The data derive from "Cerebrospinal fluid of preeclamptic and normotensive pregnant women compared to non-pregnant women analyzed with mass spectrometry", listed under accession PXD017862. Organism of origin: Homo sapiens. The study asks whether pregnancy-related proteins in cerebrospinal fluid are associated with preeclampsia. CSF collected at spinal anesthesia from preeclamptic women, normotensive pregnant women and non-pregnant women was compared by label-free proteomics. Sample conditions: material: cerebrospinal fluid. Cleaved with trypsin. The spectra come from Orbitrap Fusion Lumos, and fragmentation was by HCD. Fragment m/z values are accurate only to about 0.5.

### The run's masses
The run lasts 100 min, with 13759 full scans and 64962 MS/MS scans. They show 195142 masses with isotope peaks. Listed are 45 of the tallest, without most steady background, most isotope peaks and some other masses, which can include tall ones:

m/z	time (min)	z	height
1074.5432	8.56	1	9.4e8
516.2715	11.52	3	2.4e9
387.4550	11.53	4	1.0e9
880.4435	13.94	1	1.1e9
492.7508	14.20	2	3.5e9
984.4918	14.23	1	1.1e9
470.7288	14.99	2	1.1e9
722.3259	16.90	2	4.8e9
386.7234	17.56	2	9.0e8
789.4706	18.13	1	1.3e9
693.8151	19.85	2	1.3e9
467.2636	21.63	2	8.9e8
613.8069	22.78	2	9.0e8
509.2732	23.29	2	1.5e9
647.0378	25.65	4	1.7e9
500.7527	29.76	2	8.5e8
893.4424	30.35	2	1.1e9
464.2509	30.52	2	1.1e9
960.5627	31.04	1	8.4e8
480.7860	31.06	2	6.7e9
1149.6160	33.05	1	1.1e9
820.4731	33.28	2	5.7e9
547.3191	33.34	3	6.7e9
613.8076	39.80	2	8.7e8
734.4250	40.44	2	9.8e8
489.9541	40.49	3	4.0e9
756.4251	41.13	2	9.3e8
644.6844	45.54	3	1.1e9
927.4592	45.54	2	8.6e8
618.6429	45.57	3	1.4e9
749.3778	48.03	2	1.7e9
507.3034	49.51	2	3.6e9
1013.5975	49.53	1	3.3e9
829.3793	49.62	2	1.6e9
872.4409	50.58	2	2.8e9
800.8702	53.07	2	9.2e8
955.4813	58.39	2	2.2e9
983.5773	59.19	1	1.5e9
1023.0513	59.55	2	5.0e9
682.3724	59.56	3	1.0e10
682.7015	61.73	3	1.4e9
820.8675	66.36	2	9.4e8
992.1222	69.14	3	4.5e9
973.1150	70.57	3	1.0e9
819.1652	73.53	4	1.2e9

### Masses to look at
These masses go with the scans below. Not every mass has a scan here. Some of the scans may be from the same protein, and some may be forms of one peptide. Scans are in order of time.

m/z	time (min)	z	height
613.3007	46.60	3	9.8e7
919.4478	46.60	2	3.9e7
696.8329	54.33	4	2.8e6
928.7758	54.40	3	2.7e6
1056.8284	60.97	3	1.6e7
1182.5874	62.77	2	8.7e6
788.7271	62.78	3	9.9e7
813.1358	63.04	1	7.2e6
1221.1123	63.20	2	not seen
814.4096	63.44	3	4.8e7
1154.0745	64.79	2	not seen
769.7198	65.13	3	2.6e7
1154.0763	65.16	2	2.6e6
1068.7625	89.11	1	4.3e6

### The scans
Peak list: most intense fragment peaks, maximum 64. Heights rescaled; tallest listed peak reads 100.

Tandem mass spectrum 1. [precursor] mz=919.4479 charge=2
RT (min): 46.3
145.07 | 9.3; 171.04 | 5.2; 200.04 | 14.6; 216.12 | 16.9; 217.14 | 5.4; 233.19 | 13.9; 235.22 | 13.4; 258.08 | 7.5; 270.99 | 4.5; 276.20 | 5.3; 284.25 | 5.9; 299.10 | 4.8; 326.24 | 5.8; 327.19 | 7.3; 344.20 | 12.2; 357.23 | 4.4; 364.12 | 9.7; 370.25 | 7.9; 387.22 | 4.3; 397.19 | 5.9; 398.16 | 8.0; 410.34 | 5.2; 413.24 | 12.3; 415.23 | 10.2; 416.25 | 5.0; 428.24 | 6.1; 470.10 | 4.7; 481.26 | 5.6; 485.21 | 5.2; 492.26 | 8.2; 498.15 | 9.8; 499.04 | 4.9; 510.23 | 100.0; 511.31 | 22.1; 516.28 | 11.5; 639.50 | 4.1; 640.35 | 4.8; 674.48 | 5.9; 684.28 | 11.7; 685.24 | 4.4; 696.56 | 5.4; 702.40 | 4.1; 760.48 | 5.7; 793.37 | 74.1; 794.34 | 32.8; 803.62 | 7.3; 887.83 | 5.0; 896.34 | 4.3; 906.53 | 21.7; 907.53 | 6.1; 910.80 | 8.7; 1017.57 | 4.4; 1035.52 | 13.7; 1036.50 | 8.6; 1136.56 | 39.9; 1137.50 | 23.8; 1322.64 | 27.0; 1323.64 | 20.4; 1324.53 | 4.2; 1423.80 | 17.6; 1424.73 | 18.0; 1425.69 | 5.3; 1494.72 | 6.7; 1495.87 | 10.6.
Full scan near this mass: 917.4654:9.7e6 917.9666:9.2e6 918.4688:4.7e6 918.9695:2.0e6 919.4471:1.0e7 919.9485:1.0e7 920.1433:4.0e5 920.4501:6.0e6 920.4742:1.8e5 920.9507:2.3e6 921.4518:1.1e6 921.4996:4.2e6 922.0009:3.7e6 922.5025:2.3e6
Identified fragments: 276.20 [y2], 413.24 [y3], 510.23 [y4], 696.56 [y5], 793.37 [y6], 906.53 [y7], 1035.52 [y8], 1136.56 [y9], 1322.64 [y10], 1423.80 [y11], 1494.72 [y12], 145.07 [b2], 216.12 [b3], 344.20 [b4], 415.23 [b5], 516.28 [b6], 702.40 [b7], 1425.69 [b13], 258.08 [y2-H2O], 492.26 [y4-H2O], 326.24 [b4-H2O], 327.19 [b4-NH3], 397.19 [b5-H2O], 398.16 [b5-NH3], 498.15 [b6-H2O], 684.28 [b7-H2O], 387.22 [a5], 674.48 [a7], 910.80 [precursor-H2O 2+], 511.31 [y4 iso1], 794.34 [y6 iso1], 907.53 [y7 iso1], 1036.50 [y8 iso1], 1137.50 [y9 iso1], 1323.64 [y10 iso1], 1424.73 [y11 iso1]
Interpretation: SGAQATWTELPWPHEK (almost certain, 99%)
Source protein: Hemopexin (HPX, P02790)

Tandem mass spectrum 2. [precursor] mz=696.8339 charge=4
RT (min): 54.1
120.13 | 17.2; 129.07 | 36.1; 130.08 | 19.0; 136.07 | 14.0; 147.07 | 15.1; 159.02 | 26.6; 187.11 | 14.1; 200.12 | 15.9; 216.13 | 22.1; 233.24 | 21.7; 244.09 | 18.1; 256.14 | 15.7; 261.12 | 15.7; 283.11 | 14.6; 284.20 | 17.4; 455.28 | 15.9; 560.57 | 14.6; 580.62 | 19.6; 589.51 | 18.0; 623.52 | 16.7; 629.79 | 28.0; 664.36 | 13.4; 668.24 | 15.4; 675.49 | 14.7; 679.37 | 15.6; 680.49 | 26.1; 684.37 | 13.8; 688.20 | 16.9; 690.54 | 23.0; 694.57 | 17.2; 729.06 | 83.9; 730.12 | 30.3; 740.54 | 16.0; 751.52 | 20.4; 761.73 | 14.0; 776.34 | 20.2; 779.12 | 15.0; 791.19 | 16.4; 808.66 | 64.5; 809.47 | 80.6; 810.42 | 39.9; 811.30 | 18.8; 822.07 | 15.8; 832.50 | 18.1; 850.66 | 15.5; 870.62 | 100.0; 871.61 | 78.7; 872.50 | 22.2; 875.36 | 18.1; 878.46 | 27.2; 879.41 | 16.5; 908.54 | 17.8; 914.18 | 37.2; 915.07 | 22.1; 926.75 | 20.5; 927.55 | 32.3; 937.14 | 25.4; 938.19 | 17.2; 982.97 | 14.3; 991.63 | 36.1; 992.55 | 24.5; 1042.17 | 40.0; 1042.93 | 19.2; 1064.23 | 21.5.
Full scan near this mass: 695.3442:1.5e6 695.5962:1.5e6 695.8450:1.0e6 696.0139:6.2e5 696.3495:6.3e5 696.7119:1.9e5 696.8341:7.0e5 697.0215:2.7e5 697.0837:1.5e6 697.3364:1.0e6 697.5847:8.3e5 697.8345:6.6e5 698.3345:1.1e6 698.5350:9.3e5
Identified fragments: 147.07 [y1], 680.49 [y12 2+], 729.06 [y13 2+], 822.07 [y14 2+], 870.62 [y15 2+], 991.63 [y17 2+], 1042.17 [y18 2+], 216.13 [b3], 129.07 [y1-H2O], 684.37 [b7-H2O], 159.02 [imm(W)]
Interpretation: SGAQATWTELPWPHEKVDGALCMEK (almost certain, 99%)
Source protein: Hemopexin (HPX, P02790)

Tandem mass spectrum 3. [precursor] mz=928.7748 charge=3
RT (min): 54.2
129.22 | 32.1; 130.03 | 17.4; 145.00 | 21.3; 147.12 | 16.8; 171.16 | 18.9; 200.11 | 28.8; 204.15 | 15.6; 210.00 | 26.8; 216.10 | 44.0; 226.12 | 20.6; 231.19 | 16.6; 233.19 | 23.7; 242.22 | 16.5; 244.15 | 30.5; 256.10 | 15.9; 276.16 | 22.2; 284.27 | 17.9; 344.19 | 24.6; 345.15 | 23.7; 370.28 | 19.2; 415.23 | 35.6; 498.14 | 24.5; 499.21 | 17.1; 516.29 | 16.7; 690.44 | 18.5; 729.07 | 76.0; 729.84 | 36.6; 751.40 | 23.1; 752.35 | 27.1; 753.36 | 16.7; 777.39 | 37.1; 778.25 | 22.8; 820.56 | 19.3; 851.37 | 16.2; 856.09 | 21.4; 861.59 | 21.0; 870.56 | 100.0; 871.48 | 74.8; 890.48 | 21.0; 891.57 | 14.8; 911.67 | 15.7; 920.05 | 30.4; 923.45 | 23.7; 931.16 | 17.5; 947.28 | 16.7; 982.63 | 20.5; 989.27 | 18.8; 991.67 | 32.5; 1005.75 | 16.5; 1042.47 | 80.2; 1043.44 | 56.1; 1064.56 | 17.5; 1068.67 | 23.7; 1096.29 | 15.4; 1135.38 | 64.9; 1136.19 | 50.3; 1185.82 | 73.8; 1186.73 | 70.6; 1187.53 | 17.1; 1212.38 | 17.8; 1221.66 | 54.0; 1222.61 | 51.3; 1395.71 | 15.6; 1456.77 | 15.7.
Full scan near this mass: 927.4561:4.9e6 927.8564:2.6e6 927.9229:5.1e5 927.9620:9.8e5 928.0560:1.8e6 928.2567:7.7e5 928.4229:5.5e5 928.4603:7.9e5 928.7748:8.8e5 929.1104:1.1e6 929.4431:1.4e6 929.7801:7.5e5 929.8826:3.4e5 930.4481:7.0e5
The same neutral mass as scan 2, in a different charge state and at about the same time. Recurring here: that scan's b3, y1, y13 2+, y15 2+, y17 2+ and y18 2+.
Identified fragments: 147.12 [y1], 276.16 [y2], 204.15 [y3 2+], 751.40 [y7], 1456.77 [y13], 729.07 [y13 2+], 870.56 [y15 2+], 991.67 [y17 2+], 1042.47 [y18 2+], 1135.38 [y19 2+], 1185.82 [y20 2+], 145.00 [b2], 216.10 [b3], 344.19 [b4], 415.23 [b5], 516.29 [b6], 129.22 [y1-H2O], 861.59 [y15-H2O 2+], 982.63 [y17-H2O 2+], 498.14 [b6-H2O]
Interpretation: SGAQATWTELPWPHEKVDGALCMEK (almost certain, 99%)
Source protein: Hemopexin (HPX, P02790)

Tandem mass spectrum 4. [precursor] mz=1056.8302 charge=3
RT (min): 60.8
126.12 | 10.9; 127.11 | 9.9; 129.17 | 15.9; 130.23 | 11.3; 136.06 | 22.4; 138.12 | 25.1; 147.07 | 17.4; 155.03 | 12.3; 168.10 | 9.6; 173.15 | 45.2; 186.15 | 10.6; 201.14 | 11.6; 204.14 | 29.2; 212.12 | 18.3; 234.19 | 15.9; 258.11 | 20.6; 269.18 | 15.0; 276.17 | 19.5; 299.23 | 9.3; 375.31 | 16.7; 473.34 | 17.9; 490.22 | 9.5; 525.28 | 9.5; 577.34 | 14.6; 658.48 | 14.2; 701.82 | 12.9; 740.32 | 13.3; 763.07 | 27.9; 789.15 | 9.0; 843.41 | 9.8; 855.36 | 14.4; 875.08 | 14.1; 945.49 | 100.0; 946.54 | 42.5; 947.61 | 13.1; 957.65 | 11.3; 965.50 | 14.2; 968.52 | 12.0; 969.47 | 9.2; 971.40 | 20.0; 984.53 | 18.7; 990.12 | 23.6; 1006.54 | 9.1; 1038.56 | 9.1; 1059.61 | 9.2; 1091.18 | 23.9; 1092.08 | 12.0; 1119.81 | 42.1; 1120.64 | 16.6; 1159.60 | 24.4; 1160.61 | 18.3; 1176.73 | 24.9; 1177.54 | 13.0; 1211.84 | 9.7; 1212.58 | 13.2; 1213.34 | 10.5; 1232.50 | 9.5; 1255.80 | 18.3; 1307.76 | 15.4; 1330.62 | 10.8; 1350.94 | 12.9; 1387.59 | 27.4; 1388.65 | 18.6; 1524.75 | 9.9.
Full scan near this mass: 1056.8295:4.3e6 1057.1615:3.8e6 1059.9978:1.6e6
Identified fragments: 147.07 [y1], 276.17 [y2], 375.31 [y3], 490.22 [y4], 577.34 [y5], 740.32 [y6], 843.41 [y7], 1006.54 [y8], 1330.62 [y11], 1387.59 [y12], 1524.75 [y13], 763.07 [y13 2+], 957.65 [y16 2+], 1091.18 [y19 2+], 1119.81 [y20 2+], 1176.73 [y21 2+], 1212.58 [y22 2+], 1255.80 [y23 2+], 1350.94 [y25 2+], 201.14 [b2], 258.11 [b3], 968.52 [b20 2+], 129.17 [y1-H2O], 173.15 [a2], 971.40 [b11-NH3 or y27 3+], 136.06 [imm(Y)], 1388.65 [y12 iso1]
Interpretation: SLGPNSCSANGPGLYLIHGPNLYCYSDVEK (almost certain, 99%)
Source protein: Hemopexin (HPX, P02790)

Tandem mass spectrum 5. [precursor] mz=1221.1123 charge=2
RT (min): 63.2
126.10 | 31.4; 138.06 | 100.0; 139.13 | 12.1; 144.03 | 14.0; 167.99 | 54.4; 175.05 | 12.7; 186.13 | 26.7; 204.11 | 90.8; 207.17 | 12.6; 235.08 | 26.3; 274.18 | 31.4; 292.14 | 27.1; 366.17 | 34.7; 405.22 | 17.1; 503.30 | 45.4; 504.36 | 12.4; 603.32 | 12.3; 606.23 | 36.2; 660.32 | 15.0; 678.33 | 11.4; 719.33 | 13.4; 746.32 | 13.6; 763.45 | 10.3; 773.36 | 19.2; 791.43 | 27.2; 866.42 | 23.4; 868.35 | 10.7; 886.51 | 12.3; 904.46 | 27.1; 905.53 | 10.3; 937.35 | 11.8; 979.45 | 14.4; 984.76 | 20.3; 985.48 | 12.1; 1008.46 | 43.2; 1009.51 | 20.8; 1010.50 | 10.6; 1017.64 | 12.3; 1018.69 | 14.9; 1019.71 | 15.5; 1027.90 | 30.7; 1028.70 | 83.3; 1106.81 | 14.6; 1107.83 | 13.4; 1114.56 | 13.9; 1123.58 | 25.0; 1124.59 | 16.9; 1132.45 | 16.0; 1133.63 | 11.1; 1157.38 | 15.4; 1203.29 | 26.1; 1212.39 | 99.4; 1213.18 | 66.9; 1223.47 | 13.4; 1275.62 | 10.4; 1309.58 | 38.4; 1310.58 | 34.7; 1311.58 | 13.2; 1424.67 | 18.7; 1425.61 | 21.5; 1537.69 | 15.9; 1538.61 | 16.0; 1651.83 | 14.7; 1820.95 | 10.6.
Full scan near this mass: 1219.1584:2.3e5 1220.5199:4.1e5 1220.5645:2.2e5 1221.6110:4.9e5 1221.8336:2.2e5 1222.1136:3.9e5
Identified fragments: 175.05 [y1], 503.30 [y5], 606.23 [y6], 719.33 [y7], 866.42 [y8], 937.35 [y9], 1008.46 [y10], 1123.58 [y11], 1309.58 [y13], 1424.67 [y14], 1537.69 [y15], 1820.95 [y18], 979.45 [y19 2+], 1027.90 [y20 2+], 678.33 [b7], 791.43 [b8], 904.46 [b9], 1017.64 [b10], 1132.45 [b11], 1018.69 [b20 2+], 603.32 [b6-H2O], 660.32 [b7-H2O], 773.36 [b8-H2O], 886.51 [b9-H2O], 1114.56 [b11-H2O], 763.45 [a8], 1212.39 [precursor-H2O 2+], 504.36 [y5 iso1], 905.53 [b9 iso1], 1009.51 [y10 iso1], 1124.59 [y11 iso1], 1133.63 [b11 iso1], 1310.58 [y13 iso1], 1538.61 [y15 iso1]
Interpretation: EVGTPHGIILDSVDAAFICPGSSR (almost certain, 99%)
Source protein: Hemopexin (HPX, P02790)

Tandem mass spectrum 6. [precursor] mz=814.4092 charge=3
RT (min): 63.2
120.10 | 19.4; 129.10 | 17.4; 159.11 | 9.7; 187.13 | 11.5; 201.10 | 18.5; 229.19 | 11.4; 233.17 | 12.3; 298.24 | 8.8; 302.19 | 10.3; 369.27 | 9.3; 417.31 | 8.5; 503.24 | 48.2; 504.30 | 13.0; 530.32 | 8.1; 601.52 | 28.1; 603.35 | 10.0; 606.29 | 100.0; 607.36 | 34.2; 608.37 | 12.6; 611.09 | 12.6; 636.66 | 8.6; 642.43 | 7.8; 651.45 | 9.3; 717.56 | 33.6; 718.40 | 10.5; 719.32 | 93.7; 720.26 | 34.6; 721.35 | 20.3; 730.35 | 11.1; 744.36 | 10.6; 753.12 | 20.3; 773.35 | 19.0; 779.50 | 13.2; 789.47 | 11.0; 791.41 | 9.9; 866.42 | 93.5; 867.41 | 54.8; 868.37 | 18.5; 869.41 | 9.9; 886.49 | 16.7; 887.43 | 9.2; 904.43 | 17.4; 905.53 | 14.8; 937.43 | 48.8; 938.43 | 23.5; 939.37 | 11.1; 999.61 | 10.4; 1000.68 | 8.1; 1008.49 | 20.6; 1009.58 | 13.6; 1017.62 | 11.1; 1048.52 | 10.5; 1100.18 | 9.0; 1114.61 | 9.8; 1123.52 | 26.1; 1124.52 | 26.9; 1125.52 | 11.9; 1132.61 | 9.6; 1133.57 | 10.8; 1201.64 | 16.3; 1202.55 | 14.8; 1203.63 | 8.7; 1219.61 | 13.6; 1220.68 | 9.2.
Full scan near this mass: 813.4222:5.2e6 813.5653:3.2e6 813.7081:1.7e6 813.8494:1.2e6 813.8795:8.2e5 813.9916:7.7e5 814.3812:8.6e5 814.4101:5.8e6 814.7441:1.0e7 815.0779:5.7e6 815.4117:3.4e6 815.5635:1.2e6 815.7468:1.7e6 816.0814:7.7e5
The same neutral mass as scan 5, in a different charge state and at about the same time. Recurring here: that scan's b11, y5, y6, y7, y8, y9, y10 and y11.
Identified fragments: 503.24 [y5], 606.29 [y6], 719.32 [y7], 866.42 [y8], 937.43 [y9], 1008.49 [y10], 1123.52 [y11], 229.19 [b2], 791.41 [b8], 904.43 [b9], 1017.62 [b10], 1132.61 [b11], 1219.61 [b12], 717.56 [b14 2+], 753.12 [b15 2+], 773.35 [b8-H2O], 886.49 [b9-H2O], 999.61 [b10-H2O], 1114.61 [b11-H2O], 1201.64 [b12-H2O], 601.52 [b12-H2O 2+], 779.50 [b16-H2O 2+], 201.10 [a2], 120.10 [imm(F)], 504.30 [y5 iso1], 607.36 [y6 iso1], 720.26 [y7 iso1], 867.41 [y8 iso1], 887.43 [b9-H2O iso1], 938.43 [y9 iso1], 1000.68 [b10-H2O iso1], 1009.58 [y10 iso1], 1202.55 [b12-H2O iso1], 1220.68 [b12 iso1]
Interpretation: EVGTPHGIILDSVDAAFICPGSSR (almost certain, 99%)
Source protein: Hemopexin (HPX, P02790)

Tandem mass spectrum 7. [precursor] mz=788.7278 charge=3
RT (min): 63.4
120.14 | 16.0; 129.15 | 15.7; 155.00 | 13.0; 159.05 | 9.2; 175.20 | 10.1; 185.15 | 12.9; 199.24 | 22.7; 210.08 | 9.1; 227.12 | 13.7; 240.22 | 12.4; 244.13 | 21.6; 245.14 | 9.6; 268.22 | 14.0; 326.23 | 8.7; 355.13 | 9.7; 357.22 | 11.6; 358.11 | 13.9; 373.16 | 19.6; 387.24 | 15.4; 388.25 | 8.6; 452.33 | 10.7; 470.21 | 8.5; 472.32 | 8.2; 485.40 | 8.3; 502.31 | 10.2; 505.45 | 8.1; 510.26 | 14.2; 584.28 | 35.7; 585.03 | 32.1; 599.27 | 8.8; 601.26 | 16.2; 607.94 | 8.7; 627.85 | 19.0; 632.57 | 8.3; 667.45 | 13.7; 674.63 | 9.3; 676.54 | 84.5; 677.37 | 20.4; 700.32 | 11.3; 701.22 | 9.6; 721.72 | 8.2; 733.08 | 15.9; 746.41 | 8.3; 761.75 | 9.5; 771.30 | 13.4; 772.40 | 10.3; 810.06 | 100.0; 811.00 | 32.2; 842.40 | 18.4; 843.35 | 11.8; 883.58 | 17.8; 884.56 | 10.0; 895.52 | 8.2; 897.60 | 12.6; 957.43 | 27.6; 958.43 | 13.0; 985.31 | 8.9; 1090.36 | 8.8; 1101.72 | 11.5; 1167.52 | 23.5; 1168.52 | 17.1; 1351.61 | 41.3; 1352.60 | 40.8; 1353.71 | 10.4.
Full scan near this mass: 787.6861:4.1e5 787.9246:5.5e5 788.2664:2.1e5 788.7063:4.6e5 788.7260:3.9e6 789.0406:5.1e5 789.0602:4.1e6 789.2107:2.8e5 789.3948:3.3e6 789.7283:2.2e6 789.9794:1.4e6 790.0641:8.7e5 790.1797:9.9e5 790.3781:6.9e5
Identified fragments: 175.20 [y1], 472.32 [y3], 601.26 [y4], 700.32 [y5], 771.30 [y6], 842.40 [y7], 957.43 [y8], 1167.52 [y10], 584.28 [y10 2+], 627.85 [y11 2+], 1351.61 [y12], 676.54 [y12 2+], 733.08 [y13 2+], 810.06 [y15 2+], 883.58 [y16 2+], 632.57 [y17 3+], 227.12 [b2], 355.13 [b3], 470.21 [b4], 599.27 [b5], 746.41 [b6], 667.45 [y12-H2O 2+], 452.33 [b4-H2O], 199.24 [a2], 761.75 [b14 2+ or y14 2+], 120.14 [imm(F)], 958.43 [y8 iso1], 1168.52 [y10 iso1], 1352.60 [y12 iso1]
Interpretation: LLQDEFPGIPSPLDAAVEC[Carbamidomethyl]HR (almost certain, 99%)
Source protein: Hemopexin (HPX, P02790)

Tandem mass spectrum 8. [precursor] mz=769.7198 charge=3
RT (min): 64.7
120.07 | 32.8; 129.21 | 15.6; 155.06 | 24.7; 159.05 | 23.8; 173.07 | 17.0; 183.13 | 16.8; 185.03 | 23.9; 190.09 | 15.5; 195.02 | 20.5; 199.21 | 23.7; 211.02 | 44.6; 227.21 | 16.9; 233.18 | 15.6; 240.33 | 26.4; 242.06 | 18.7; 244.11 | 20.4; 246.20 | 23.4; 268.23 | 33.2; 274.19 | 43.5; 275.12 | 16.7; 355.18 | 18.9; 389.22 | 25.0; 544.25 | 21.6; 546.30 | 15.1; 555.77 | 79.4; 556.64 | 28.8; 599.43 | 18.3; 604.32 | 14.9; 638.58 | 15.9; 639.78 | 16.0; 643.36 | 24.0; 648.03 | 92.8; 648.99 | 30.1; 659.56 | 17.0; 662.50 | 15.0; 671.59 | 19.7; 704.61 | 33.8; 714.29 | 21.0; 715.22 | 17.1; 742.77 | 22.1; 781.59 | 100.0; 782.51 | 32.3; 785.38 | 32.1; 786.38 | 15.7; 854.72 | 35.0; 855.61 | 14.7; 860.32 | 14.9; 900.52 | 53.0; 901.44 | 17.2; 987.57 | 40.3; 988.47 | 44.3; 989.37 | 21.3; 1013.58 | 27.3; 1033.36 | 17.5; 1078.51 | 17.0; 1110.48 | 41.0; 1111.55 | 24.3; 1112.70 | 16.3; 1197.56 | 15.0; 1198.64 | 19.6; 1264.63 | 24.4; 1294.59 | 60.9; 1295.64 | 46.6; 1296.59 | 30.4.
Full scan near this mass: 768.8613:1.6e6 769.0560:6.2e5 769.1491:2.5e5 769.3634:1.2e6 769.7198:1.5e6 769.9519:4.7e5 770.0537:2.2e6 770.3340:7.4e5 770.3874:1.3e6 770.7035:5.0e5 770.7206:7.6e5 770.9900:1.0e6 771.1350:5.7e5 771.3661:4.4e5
Compared with scan 7, the neutral mass is about 57.02 Da lighter. The peaks in common include scan 7's b2 and b3. Moved by the same mass, divided by the ion's charge: that scan's y4 to 544.25, y5 to 643.36, y6 to 714.29, y7 to 785.38, y15 2+ to 781.59.
Identified fragments: 544.25 [y4], 643.36 [y5], 714.29 [y6], 785.38 [y7], 781.59 [y15 2+], 854.72 [y16 2+], 227.21 [b2], 355.18 [b3], 199.21 [a2], 555.77 [y10 2+ or b10 2+], 648.03 [y12 2+ or b12 2+], 704.61 [y13 2+ or b13 2+], 900.52 [y8 or b8], 1013.58 [y9 or b9], 1110.48 [y10 or b10], 1197.56 [y11 or b11], 1294.59 [y12 or b12], 120.07 [imm(F)], 786.38 [y7 iso1]
Interpretation: LLQDEFPGIPSPLDAAVECHR (almost certain, 99%)
Source protein: Hemopexin (HPX, P02790)

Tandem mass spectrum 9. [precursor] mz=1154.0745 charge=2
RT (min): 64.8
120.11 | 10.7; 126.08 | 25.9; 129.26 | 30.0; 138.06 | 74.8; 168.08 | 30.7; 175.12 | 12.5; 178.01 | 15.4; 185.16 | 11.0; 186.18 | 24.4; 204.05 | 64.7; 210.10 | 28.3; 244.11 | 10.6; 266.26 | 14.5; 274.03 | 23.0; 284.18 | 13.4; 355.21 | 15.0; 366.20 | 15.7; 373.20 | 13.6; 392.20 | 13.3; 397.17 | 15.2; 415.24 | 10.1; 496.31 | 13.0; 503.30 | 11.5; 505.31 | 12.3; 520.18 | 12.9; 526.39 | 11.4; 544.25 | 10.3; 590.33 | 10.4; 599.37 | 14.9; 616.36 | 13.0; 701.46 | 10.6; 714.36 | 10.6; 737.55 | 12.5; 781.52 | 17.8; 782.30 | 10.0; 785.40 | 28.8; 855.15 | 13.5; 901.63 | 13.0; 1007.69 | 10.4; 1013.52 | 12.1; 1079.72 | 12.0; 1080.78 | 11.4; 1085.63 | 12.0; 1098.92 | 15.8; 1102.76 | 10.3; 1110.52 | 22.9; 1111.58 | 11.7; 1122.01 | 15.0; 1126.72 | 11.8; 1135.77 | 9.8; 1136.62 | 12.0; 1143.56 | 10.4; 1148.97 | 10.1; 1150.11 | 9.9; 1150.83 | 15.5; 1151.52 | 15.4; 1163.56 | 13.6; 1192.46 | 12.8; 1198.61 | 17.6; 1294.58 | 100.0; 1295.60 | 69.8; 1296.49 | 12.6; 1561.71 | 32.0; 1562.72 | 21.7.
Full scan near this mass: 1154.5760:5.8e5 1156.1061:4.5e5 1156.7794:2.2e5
The same neutral mass as scan 8, in a different charge state and at about the same time. Shared peaks include that scan's b3, y4, y6, y7, y15 2+ and y16 2+.
Identified fragments: 175.12 [y1], 415.24 [y3], 544.25 [y4], 714.36 [y6], 785.40 [y7], 1294.58 [y12], 1561.71 [y15], 781.52 [y15 2+], 855.15 [y16 2+], 355.21 [b3], 397.17 [y3-H2O], 599.37 [b5 or y11 2+], 1013.52 [b9 or y9], 1110.52 [y10 or b10], 120.11 [imm(F)], 1295.60 [y12 iso1], 1562.72 [y15 iso1]
Interpretation: LLQDEFPGIPSPLDAAVECHR (almost certain, 99%)
Source protein: Hemopexin (HPX, P02790)

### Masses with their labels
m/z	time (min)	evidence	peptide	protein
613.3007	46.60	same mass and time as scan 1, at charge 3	SGAQATWTELPWPHEK	HPX
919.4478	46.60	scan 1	SGAQATWTELPWPHEK	HPX
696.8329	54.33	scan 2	SGAQATWTELPWPHEKVDGALCMEK	HPX
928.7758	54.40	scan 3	SGAQATWTELPWPHEKVDGALCMEK	HPX
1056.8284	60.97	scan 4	SLGPNSCSANGPGLYLIHGPNLYCYSDVEK	HPX
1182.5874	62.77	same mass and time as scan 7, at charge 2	LLQDEFPGIPSPLDAAVEC[Carbamidomethyl]HR	HPX
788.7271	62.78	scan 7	LLQDEFPGIPSPLDAAVEC[Carbamidomethyl]HR	HPX
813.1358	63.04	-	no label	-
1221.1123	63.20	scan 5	EVGTPHGIILDSVDAAFICPGSSR	HPX
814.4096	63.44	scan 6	EVGTPHGIILDSVDAAFICPGSSR	HPX
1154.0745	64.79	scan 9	LLQDEFPGIPSPLDAAVECHR	HPX
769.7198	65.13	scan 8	LLQDEFPGIPSPLDAAVECHR	HPX
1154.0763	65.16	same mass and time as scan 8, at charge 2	LLQDEFPGIPSPLDAAVECHR	HPX
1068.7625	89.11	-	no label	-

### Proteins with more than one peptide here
- Scans 1, 2, 3, 4, 5, 6, 7, 8 and 9: 5 peptides of Hemopexin (HPX, P02790). These scans cover residues 131-151, 348-371 and 387-441 of its 462 residues.